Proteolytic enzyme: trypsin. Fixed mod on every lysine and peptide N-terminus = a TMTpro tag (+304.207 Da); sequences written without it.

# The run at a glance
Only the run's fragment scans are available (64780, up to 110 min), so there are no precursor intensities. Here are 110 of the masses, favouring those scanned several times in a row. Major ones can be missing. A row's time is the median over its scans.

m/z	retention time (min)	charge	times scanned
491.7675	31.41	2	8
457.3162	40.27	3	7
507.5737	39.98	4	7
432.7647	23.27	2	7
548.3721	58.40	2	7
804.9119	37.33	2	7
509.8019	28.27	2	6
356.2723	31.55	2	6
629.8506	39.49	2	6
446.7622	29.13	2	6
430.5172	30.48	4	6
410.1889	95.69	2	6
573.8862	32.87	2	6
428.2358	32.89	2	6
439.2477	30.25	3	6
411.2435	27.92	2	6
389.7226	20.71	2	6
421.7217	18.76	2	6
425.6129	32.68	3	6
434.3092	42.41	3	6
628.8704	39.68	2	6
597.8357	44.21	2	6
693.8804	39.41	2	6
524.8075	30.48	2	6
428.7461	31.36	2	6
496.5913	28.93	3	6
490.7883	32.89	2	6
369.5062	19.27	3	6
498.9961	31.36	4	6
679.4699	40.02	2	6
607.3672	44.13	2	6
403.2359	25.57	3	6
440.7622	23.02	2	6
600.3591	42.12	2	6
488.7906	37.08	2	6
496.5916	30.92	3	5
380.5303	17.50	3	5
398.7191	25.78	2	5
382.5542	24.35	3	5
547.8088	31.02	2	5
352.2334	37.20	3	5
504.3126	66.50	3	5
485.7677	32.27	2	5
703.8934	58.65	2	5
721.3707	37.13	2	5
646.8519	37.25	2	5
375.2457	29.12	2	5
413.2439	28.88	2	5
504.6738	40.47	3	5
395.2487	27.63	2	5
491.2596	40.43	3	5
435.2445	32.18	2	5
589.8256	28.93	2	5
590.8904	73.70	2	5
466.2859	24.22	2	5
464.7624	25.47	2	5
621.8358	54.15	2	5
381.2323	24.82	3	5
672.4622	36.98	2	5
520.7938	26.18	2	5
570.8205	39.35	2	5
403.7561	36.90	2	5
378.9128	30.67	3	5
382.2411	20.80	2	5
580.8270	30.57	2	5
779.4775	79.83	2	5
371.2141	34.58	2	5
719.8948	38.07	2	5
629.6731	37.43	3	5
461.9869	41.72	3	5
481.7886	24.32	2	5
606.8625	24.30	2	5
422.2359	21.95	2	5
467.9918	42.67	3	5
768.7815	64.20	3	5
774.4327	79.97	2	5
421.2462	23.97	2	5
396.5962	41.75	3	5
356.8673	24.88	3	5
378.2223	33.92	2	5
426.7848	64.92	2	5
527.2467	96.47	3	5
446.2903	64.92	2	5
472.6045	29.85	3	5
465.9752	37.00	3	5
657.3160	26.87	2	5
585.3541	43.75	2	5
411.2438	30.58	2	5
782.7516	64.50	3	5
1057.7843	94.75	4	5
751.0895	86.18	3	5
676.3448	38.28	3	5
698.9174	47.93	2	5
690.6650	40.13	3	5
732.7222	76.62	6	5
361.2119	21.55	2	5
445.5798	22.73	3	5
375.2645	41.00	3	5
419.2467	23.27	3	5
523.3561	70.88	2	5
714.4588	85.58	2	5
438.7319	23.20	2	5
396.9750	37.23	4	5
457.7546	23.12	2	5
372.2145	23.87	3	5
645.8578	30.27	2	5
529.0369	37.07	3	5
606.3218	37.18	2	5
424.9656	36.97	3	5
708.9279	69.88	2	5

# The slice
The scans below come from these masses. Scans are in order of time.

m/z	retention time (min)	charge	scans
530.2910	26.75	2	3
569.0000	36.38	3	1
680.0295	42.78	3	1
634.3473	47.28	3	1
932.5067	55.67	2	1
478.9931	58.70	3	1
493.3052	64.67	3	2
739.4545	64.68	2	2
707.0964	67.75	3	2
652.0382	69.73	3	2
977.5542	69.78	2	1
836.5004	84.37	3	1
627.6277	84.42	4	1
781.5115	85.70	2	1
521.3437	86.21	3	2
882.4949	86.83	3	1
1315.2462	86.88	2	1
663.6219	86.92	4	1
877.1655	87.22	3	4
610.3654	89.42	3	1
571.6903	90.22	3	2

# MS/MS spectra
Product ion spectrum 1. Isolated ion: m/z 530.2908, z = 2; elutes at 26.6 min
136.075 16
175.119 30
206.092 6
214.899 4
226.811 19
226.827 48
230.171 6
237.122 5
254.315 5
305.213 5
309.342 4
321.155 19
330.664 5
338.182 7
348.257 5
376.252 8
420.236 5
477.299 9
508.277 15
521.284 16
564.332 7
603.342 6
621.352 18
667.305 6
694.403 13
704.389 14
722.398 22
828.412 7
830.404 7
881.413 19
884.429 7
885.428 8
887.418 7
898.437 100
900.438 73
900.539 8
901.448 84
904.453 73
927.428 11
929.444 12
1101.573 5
Top hit: ATSGTYR
Match confidence: very high
Identified fragments: 136.075 = imm(Y); 175.119 = y1; 305.213 = whole tag; 321.155 = y2-NH3; 338.182 = y2; 348.257 = a1; 376.252 = b1; 477.299 = b2; 521.284 = precursor-H2O++; 564.332 = b3; 603.342 = b4-H2O; 621.352 = b4; 667.305 = y6-NH3; 694.403 = a5; 704.389 = b5-H2O; 722.398 = b5

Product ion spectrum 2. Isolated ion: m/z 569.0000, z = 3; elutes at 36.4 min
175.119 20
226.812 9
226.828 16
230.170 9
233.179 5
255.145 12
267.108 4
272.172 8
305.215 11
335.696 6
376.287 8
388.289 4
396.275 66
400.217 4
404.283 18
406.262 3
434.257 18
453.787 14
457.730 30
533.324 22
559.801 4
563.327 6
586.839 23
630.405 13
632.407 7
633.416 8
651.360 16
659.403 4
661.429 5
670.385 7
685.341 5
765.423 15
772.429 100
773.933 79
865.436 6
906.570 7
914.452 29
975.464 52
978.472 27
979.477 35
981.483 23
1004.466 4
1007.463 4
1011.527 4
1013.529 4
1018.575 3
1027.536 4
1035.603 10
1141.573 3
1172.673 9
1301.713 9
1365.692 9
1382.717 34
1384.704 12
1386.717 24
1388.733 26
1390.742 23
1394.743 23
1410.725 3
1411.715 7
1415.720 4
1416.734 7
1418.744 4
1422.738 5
Top hit: VEHEDIAKR
Match confidence: very high
Identified fragments: 175.119 = y1; 305.215 = whole tag; 335.696 = b3++; 376.287 = a1; 396.275 = y4++; 400.217 = b4++; 404.283 = b1; 453.787 = y5++; 457.730 = b5++; 533.324 = b2; 563.327 = precursor-NH3+++; 586.839 = y7++; 651.360 = y8++; 661.429 = y3-NH3; 670.385 = b3; 906.570 = y5; 914.452 = b5; 1018.575 = y6-NH3; 1027.536 = b6; 1035.603 = y6; 1172.673 = y7; 1301.713 = y8

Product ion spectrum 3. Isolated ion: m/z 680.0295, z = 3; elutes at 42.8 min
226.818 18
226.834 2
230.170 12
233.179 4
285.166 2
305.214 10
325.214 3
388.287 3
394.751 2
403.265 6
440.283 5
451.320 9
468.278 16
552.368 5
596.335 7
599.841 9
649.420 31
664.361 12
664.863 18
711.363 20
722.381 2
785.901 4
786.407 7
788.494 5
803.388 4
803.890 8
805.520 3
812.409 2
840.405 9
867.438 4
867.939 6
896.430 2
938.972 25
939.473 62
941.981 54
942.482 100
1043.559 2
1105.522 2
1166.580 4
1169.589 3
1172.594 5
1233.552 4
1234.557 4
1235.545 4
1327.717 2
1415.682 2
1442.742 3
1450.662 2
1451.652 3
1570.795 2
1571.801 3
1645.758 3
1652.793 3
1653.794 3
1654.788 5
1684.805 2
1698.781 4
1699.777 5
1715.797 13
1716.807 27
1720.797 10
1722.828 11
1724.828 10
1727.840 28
Top hit: YQDETYERPTK
Match confidence: very high
Identified fragments: 305.214 = whole tag; 325.214 = y3++; 394.751 = y4-NH3++; 403.265 = y4++; 440.283 = a1; 451.320 = y1; 468.278 = b1; 552.368 = y2; 596.335 = b2; 599.841 = y7++; 649.420 = y3; 664.361 = y8++; 664.863 = y8++ M+1; 711.363 = b3; 785.901 = y10++; 786.407 = y10++ M+1; 788.494 = y4-NH3; 805.520 = y4; 812.409 = a4; 840.405 = b4; 1233.552 = b7; 1234.557 = b7 M+1; 1327.717 = y8; 1442.742 = y9; 1570.795 = y10; 1571.801 = y10 M+1

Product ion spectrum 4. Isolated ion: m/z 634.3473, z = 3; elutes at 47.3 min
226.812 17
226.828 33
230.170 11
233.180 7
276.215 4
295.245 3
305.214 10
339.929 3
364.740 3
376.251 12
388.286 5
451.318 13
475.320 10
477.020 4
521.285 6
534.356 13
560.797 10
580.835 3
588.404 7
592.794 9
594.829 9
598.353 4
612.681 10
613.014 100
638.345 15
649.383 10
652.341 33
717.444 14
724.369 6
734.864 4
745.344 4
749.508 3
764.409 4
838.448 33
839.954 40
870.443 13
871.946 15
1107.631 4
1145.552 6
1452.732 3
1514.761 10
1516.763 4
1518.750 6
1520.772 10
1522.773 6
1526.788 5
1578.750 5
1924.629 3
Top hit: AVLEERADDM[Oxidation]K
Match confidence: very high
Identified fragments: 305.214 = whole tag; 376.251 = b1; 451.318 = y1; 475.320 = b2; 534.356 = y2-CH4SO; 560.797 = y7-CH4SO++; 588.404 = b3; 592.794 = y7++; 594.829 = b8++; 598.353 = y2; 613.014 = precursor-CH4SO+++; 649.383 = y3-CH4SO; 652.341 = b9++; 717.444 = b4; 764.409 = y4-CH4SO

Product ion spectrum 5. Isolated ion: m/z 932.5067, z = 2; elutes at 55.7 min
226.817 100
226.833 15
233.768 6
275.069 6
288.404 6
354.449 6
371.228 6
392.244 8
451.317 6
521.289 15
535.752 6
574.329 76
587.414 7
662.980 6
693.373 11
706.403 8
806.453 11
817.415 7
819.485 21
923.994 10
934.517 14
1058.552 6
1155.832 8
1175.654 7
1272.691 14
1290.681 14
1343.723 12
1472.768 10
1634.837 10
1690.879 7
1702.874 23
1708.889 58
Top hit: SEATIQLQDGTQIR
Match confidence: very high
Identified fragments: 392.244 = b1; 521.289 = b2; 574.329 = y5; 693.373 = b4; 806.453 = b5; 817.415 = y7; 923.994 = precursor-NH3++; 934.517 = b6; 1058.552 = y9; 1175.654 = b8; 1272.691 = y11; 1290.681 = b9; 1343.723 = y12; 1472.768 = y13

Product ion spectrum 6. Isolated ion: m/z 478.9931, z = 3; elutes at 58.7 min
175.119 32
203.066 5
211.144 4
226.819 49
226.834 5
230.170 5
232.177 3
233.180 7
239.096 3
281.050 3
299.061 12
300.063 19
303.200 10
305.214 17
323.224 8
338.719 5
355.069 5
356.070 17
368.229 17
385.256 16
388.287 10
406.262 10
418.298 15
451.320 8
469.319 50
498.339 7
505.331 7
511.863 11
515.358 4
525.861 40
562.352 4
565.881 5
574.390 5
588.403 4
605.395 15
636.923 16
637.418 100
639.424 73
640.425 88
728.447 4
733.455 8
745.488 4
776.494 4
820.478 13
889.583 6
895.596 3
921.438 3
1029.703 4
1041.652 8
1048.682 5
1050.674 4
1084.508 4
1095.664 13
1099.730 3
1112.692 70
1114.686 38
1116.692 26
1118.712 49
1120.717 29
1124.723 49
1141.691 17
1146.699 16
Top hit: TVKLPLR
Match confidence: very high
Identified fragments: 175.119 = y1; 305.214 = whole tag; 368.229 = y3-NH3; 385.256 = y3; 406.262 = b1; 469.319 = b3++; 498.339 = y4; 505.331 = b2; 515.358 = y6++; 525.861 = b4++; 574.390 = b5++; 1029.703 = y6

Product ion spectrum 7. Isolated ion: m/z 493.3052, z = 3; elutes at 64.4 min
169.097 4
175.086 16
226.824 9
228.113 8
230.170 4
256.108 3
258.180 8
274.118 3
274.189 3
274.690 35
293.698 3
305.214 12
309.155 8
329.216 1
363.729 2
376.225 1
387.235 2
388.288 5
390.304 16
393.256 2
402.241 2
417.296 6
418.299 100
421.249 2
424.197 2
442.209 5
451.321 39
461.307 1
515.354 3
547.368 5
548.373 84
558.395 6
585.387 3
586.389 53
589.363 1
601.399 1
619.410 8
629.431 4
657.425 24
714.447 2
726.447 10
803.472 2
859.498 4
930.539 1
Top hit: IPASWAPK
Match confidence: very high
Identified fragments: 169.097 = internal PA; 256.108 = internal SW-H2O; 274.118 = internal SW; 274.690 = y2++; 305.214 = whole tag; 390.304 = a1; 418.299 = b1; 442.209 = internal PASW; 451.321 = y1; 515.354 = b2; 548.373 = y2; 558.395 = a3; 586.389 = b3; 601.399 = y3-H2O; 619.410 = y3; 859.498 = b5; 930.539 = b6

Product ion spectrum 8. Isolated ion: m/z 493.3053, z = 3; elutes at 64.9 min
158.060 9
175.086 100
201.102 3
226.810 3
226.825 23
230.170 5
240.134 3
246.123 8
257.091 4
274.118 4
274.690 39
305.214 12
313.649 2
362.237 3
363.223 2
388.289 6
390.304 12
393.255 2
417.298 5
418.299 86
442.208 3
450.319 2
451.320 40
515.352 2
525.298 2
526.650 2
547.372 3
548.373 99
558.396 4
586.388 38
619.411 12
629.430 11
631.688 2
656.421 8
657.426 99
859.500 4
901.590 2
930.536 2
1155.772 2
Same precursor as scan 7 and at about the same time. The peaks in common include that scan's b2, b3, b5, b6, y1, y2, y2++ and y3.
Top hit: IPASWAPK
Match confidence: very high
Identified fragments: 246.123 = internal SW-CO; 274.118 = internal SW; 274.690 = y2++; 305.214 = whole tag; 390.304 = a1; 418.299 = b1; 442.208 = internal PASW; 451.320 = y1; 515.352 = b2; 548.373 = y2; 558.396 = a3; 586.388 = b3; 619.411 = y3; 859.500 = b5; 930.536 = b6

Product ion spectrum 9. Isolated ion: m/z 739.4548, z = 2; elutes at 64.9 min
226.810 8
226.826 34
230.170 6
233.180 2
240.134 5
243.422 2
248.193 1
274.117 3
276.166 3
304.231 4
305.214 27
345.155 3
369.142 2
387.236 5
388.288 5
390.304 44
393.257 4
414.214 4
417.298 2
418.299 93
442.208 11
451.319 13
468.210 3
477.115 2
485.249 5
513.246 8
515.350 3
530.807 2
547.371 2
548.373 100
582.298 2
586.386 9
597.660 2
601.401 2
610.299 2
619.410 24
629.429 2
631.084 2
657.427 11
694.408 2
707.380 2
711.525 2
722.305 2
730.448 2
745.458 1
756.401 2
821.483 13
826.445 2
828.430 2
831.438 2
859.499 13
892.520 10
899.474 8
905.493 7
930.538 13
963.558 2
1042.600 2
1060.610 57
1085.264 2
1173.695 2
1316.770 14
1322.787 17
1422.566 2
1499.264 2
The same neutral mass as scan 8, in a different charge state and at about the same time. The peaks in common include scan 8's b1, b2, b3, b5, b6, y1, y2 and y3.
Top hit: IPASWAPK
Match confidence: very high
Identified fragments: 274.117 = internal SW; 305.214 = whole tag; 345.155 = internal ASW; 390.304 = a1; 418.299 = b1; 442.208 = internal PASW; 451.319 = y1; 513.246 = internal PASWA; 515.350 = b2; 530.807 = y7++; 548.373 = y2; 586.386 = b3; 601.401 = y3-H2O; 610.299 = internal PASWAP; 619.410 = y3; 730.448 = precursor-H2O++; 859.499 = b5; 892.520 = y5; 930.538 = b6; 963.558 = y6; 1042.600 = y7-H2O; 1060.610 = y7

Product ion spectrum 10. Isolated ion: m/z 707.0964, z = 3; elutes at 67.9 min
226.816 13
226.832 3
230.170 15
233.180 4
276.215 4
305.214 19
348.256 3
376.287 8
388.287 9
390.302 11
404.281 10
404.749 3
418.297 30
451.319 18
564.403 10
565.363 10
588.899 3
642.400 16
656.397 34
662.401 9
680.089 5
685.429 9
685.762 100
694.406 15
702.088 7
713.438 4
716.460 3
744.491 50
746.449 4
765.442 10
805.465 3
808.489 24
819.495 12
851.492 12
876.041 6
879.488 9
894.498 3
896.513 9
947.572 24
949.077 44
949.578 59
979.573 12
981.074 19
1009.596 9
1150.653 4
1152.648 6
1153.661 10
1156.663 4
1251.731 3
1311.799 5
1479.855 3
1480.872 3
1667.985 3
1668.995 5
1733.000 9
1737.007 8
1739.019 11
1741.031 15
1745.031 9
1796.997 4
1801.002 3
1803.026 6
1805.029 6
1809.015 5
Top hit: IFEANKPM[Oxidation]LK
Match confidence: very high
Identified fragments: 305.214 = whole tag; 390.302 = a1; 404.749 = y4++; 418.297 = b1; 451.319 = y1; 564.403 = y2; 565.363 = b2; 656.397 = b6++; 685.762 = precursor-CH4SO+++; 694.406 = b3; 713.438 = y7++; 744.491 = y4-CH4SO; 765.442 = b4; 808.489 = y4; 819.495 = y9-CH4SO++; 851.492 = y9++; 879.488 = b5; 1311.799 = b6

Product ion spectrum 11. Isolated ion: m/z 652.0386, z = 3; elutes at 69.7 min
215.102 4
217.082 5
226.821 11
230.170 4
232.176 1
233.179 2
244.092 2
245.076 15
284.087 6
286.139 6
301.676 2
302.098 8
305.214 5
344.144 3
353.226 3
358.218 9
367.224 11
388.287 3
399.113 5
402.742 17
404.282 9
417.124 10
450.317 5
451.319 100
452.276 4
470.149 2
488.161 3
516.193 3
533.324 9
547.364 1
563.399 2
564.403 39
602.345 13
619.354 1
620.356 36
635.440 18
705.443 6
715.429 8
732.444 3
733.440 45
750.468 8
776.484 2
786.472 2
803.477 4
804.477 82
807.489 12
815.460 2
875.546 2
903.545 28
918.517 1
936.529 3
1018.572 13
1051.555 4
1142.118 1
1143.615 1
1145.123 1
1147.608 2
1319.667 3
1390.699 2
Top hit: VESLAVDEGDAIK
Match confidence: very high
Identified fragments: 215.102 = internal VD; 217.082 = internal ES; 244.092 = internal GDA; 245.076 = internal DE; 284.087 = internal DEG-H2O; 286.139 = internal AVD; 302.098 = internal DEG; 305.214 = whole tag; 344.144 = internal VDE; 367.224 = y4-NH3++; 404.282 = b1; 417.124 = internal DEGD; 451.319 = y1; 533.324 = b2; 564.403 = y2; 602.345 = b3-H2O; 620.356 = b3; 635.440 = y3; 705.443 = a4; 715.429 = b4-H2O; 733.440 = b4; 750.468 = y4; 776.484 = a5; 786.472 = b5-H2O; 804.477 = b5; 807.489 = y5; 875.546 = a6; 903.545 = b6; 918.517 = y6-H2O; 936.529 = y6; 1018.572 = b7; 1051.555 = y7; 1147.608 = b8; 1319.667 = b10; 1390.699 = b11

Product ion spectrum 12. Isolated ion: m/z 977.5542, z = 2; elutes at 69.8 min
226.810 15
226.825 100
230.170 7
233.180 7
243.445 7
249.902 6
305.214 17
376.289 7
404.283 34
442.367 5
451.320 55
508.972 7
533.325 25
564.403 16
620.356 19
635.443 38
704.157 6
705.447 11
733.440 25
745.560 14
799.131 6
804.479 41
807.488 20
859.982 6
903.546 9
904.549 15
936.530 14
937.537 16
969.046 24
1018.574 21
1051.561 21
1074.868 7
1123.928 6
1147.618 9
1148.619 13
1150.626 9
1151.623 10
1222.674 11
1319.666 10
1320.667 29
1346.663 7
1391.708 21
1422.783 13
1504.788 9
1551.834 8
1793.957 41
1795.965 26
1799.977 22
The same neutral mass as scan 11, in a different charge state and at about the same time. Shared peaks include scan 11's b8, b10, y1, y2, y3, y5, y6 and y7.
Top hit: VESLAVDEGDAIK
Match confidence: very high
Identified fragments: 305.214 = whole tag; 376.289 = a1; 404.283 = b1; 451.320 = y1; 533.325 = b2; 564.403 = y2; 620.356 = b3; 635.443 = y3; 705.447 = a4; 733.440 = b4; 804.479 = b5; 807.488 = y5; 903.546 = b6; 936.530 = y6; 937.537 = y6 M+1; 969.046 = precursor-NH3++; 1018.574 = b7; 1051.561 = y7; 1147.618 = b8; 1150.626 = y8; 1151.623 = y8 M+1; 1319.666 = b10

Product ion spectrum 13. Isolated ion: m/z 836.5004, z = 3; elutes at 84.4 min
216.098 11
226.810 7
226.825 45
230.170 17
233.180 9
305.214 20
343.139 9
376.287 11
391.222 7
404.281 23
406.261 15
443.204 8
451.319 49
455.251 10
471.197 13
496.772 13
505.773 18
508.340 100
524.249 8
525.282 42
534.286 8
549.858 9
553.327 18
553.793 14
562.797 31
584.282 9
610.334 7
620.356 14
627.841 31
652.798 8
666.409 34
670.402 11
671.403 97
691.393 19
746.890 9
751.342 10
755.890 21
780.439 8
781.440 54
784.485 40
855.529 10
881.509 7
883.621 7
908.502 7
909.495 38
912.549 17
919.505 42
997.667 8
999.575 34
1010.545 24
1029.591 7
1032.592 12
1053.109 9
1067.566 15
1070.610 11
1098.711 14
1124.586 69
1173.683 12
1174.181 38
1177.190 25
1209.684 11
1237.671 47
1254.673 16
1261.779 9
Top hit: VSQ[Deamidated]ALDILTYTNKK
Match confidence: very high
Identified fragments: 305.214 = whole tag; 376.287 = a1; 404.281 = b1; 451.319 = y1; 549.858 = y4++; 620.356 = b3; 691.393 = b4; 883.621 = y2; 919.505 = b6; 997.667 = y3; 1032.592 = b7; 1098.711 = y4; 1261.779 = y5

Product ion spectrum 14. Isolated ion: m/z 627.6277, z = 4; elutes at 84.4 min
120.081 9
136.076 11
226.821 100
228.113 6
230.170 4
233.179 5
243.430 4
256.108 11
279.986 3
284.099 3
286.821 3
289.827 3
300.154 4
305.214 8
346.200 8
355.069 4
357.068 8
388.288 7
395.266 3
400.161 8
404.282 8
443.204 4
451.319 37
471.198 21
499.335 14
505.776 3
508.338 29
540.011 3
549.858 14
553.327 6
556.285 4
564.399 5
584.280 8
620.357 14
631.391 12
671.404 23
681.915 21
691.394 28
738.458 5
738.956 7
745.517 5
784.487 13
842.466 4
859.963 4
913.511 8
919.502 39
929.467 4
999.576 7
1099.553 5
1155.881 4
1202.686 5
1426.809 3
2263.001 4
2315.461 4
Same neutral mass as scan 13, in a different charge state and at about the same time. Recurring here: that scan's b1, b3, b4, b6, y1 and y4++.
Top hit: VSQ[Deamidated]ALDILTYTNKK
Match confidence: very high
Identified fragments: 136.076 = imm(Y); 300.154 = internal ALD; 305.214 = whole tag; 404.282 = b1; 451.319 = y1; 499.335 = y3++; 549.858 = y4++; 620.357 = b3; 631.391 = y5++; 681.915 = y6++; 691.394 = b4; 738.458 = y7++; 738.956 = y7++ M+1; 919.502 = b6

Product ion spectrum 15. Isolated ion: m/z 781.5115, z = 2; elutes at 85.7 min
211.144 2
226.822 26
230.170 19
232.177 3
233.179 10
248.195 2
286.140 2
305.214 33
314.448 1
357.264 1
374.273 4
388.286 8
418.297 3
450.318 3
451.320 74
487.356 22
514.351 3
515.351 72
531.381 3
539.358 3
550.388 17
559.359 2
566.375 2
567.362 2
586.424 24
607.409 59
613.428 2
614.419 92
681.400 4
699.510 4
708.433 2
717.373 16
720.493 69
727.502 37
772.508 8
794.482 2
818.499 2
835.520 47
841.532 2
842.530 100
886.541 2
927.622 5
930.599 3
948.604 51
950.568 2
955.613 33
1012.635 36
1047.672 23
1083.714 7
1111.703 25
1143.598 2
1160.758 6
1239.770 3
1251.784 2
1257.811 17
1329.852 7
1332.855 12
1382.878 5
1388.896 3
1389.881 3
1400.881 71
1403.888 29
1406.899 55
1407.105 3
Top hit: PLVLDLGVK
Match confidence: very high
Identified fragments: 286.140 = internal DLG; 305.214 = whole tag; 374.273 = a1; 451.320 = y1; 487.356 = a2; 515.351 = b2; 550.388 = y2; 586.424 = a3; 607.409 = y3; 614.419 = b3; 699.510 = a4; 720.493 = y4; 727.502 = b4; 772.508 = precursor-H2O++; 818.499 = y5-NH3; 835.520 = y5; 842.530 = b5; 927.622 = a6; 930.599 = y6-H2O; 948.604 = y6; 955.613 = b6; 1012.635 = b7; 1047.672 = y7; 1083.714 = a8; 1111.703 = b8; 1160.758 = y8

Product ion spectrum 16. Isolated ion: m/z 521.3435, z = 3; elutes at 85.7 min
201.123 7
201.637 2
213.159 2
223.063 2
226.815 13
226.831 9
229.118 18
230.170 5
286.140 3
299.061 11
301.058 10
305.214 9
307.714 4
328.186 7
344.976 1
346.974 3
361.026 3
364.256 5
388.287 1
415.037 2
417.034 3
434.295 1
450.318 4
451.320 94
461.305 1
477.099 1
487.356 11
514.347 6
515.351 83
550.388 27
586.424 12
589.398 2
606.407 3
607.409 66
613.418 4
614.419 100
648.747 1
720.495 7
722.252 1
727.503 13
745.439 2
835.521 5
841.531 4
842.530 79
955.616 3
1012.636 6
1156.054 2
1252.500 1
The same neutral mass as scan 15, in a different charge state and at about the same time. Recurring here: that scan's b5, b6, b7, y1, y2, y3, y4 and y5.
Top hit: PLVLDLGVK
Match confidence: very high
Identified fragments: 201.123 = internal LD-CO; 213.159 = internal LV; 229.118 = internal LD; 286.140 = internal DLG; 305.214 = whole tag; 328.186 = internal VLD; 434.295 = y1-NH3; 451.320 = y1; 487.356 = a2; 515.351 = b2; 550.388 = y2; 586.424 = a3; 589.398 = y3-H2O; 607.409 = y3; 614.419 = b3; 720.495 = y4; 727.503 = b4; 835.521 = y5; 842.530 = b5; 955.616 = b6; 1012.636 = b7

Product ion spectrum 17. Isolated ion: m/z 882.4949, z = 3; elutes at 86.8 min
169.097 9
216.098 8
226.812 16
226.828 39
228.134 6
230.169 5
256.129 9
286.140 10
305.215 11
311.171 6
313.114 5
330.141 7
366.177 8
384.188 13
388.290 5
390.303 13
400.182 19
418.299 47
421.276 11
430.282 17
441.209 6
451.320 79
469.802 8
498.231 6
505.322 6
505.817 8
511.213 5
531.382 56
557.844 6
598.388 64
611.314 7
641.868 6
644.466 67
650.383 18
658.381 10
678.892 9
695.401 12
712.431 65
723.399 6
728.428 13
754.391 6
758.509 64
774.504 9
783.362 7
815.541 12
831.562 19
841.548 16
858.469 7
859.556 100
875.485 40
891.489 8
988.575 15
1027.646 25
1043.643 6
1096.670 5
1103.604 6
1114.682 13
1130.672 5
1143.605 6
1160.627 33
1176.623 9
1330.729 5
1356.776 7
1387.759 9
Top hit: no peptide assigned

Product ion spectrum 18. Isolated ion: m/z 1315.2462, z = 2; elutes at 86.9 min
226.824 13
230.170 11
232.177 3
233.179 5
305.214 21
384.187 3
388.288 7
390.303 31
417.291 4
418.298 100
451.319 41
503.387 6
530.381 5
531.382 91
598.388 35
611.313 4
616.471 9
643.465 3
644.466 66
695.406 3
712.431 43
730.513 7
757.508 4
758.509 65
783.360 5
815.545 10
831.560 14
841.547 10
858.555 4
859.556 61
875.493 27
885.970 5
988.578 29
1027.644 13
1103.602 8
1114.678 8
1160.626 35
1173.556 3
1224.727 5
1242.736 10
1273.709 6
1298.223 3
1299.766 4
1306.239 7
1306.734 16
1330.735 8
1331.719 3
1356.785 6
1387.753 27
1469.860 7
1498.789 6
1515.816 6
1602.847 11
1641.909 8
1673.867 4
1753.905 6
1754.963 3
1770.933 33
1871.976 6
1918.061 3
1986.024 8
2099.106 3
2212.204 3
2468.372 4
Top hit: ILINTPASQGGIGDLYNFK
Match confidence: very high
Identified fragments: 305.214 = whole tag; 384.187 = internal NTPA; 390.303 = a1; 418.298 = b1; 451.319 = y1; 503.387 = a2; 531.382 = b2; 598.388 = y2; 616.471 = a3; 644.466 = b3; 695.406 = y3-NH3; 712.431 = y3; 730.513 = a4; 758.509 = b4; 831.560 = a5; 841.547 = b5-H2O; 859.556 = b5; 875.493 = y4; 885.970 = y14++; 988.578 = y5; 1027.644 = b7; 1103.602 = y6; 1114.678 = b8; 1160.626 = y7; 1224.727 = b9-H2O; 1242.736 = b9; 1273.709 = y8; 1299.766 = b10; 1306.239 = precursor-H2O++; 1306.734 = precursor-NH3++; 1330.735 = y9; 1356.785 = b11; 1387.753 = y10; 1469.860 = b12; 1498.789 = y11-NH3; 1515.816 = y11; 1602.847 = y12; 1641.909 = b14; 1673.867 = y13; 1753.905 = y14-NH3; 1770.933 = y14; 1871.976 = y15; 1918.061 = b16; 1986.024 = y16; 2099.106 = y17; 2212.204 = y18

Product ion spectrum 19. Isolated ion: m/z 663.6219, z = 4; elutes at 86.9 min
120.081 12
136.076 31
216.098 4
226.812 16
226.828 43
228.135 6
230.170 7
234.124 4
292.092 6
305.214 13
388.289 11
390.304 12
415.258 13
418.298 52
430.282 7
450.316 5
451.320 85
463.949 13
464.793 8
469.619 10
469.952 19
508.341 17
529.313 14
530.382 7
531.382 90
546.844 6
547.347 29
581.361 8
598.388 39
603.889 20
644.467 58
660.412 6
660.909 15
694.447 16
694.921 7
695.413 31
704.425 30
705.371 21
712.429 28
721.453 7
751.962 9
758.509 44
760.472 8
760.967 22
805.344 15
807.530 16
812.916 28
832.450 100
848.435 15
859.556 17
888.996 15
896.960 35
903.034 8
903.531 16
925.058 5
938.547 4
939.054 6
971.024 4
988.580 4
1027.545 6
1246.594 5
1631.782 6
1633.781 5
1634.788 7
Compared with scan 18, the neutral mass is about 21.98 Da heavier. Recurring here: scan 18's b2, b3, b4, b5, y1, y2, y3 and y5. Moved by the same mass, divided by the ion's charge: scan 18's y14++ to 896.960.
Top hit: ILINTPASQGGIGDLYNFK with a sodium ion in place of a proton (+21.982 Da); the site is not settled
Match confidence: high
Identified fragments: 120.081 = imm(F); 136.076 = imm(Y); 216.098 = internal NT; 228.135 = internal IN; 305.214 = whole tag; 390.304 = a1; 418.298 = b1; 451.320 = y1; 531.382 = b2; 581.361 = y2-NH3; 598.388 = y2; 644.467 = b3; 705.371 = y10++; 712.429 = y3; 758.509 = b4; 812.916 = y12++; 848.435 = y13++; 859.556 = b5; 896.960 = y14++; 988.580 = y5

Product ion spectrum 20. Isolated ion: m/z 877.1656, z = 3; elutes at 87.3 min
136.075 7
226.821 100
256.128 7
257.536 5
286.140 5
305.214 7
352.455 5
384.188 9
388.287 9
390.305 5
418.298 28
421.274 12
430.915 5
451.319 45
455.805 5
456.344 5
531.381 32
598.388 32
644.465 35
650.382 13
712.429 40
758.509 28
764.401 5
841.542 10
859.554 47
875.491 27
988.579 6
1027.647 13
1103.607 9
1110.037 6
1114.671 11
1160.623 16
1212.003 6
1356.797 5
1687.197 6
Same neutral mass as scan 18, at another charge and at about the same time. The peaks in common include that scan's b8, y1, y2, y3, y4, y5, y6 and y7.
Top hit: ILINTPASQGGIGDLYNFK
Match confidence: very high
Identified fragments: 136.075 = imm(Y); 256.128 = internal PAS; 286.140 = internal IGD; 305.214 = whole tag; 384.188 = internal NTPA; 390.305 = a1; 418.298 = b1; 451.319 = y1; 531.381 = b2; 598.388 = y2; 644.465 = b3; 712.429 = y3; 758.509 = b4; 841.542 = b5-H2O; 859.554 = b5; 875.491 = y4; 988.579 = y5; 1027.647 = b7; 1103.607 = y6; 1114.671 = b8; 1160.623 = y7

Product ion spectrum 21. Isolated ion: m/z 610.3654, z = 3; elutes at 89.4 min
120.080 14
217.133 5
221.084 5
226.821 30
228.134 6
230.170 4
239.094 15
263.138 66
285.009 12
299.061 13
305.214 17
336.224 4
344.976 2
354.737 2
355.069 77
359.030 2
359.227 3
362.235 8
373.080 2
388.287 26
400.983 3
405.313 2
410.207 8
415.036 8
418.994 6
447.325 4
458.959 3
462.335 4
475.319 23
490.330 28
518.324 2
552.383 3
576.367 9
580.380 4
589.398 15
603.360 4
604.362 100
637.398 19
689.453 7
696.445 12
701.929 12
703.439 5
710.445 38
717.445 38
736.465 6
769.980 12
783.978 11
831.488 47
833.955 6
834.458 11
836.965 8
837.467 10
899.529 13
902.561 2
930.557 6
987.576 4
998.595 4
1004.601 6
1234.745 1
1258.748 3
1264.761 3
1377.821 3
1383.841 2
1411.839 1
Top hit: GLEINVGKFPF
Match confidence: very high
Identified fragments: 120.080 = imm(F); 228.134 = internal IN; 263.138 = y2; 305.214 = whole tag; 362.235 = b1; 410.207 = y3; 447.325 = a2; 462.335 = internal GK-CO; 475.319 = b2; 490.330 = internal GK; 552.383 = internal KF-CO; 576.367 = a3; 580.380 = internal KF; 589.398 = internal VGK; 604.362 = b3; 637.398 = internal GKF; 689.453 = a4; 701.929 = b8-NH3++; 703.439 = internal NVGK; 710.445 = b8++; 717.445 = b4; 736.465 = internal VGKF; 783.978 = b9++; 831.488 = b5; 899.529 = y5; 902.561 = a6; 930.557 = b6; 987.576 = b7; 998.595 = y6

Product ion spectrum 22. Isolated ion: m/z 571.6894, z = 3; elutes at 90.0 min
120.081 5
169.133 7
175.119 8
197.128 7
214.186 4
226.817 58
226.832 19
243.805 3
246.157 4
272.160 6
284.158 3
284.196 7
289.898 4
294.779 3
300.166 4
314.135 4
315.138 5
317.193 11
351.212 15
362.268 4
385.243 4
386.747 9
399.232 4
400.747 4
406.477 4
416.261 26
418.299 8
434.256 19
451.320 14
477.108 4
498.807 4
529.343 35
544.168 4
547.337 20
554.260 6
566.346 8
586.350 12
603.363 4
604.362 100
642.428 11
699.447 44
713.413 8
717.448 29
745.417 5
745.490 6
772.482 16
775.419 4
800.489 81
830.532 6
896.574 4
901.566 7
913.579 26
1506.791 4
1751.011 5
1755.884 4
Top hit: ELGPVLTGLIVAAR
Match confidence: very high
Identified fragments: 169.133 = internal PV-CO; 175.119 = y1; 197.128 = internal PV; 246.157 = y2; 272.160 = internal LTG; 284.196 = internal GLI; 300.166 = y3-NH3; 317.193 = y3; 385.243 = internal LTGL; 399.232 = y4-NH3; 400.747 = y8++; 416.261 = y4; 434.256 = b1; 529.343 = y5; 547.337 = b2; 586.350 = b3-H2O; 604.362 = b3; 642.428 = y6; 699.447 = y7; 772.482 = a5; 800.489 = b5; 913.579 = b6

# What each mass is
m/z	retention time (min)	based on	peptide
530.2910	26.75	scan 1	ATSGTYR
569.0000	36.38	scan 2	VEHEDIAKR
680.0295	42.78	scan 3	YQDETYERPTK
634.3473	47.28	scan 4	AVLEERADDM[Oxidation]K
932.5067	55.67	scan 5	SEATIQLQDGTQIR
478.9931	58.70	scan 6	TVKLPLR
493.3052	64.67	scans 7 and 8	IPASWAPK
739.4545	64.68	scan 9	IPASWAPK
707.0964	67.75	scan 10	IFEANKPM[Oxidation]LK
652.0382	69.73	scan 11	VESLAVDEGDAIK
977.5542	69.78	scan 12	VESLAVDEGDAIK
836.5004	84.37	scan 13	VSQ[Deamidated]ALDILTYTNKK
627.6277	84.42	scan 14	VSQ[Deamidated]ALDILTYTNKK
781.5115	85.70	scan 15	PLVLDLGVK
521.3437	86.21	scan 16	PLVLDLGVK
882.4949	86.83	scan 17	no label
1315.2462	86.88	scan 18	ILINTPASQGGIGDLYNFK
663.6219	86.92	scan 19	ILINTPASQGGIGDLYNFK plus a sodium ion in place of a proton (+21.982 Da), site not determined
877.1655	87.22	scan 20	ILINTPASQGGIGDLYNFK
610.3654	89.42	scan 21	GLEINVGKFPF
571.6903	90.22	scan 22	ELGPVLTGLIVAAR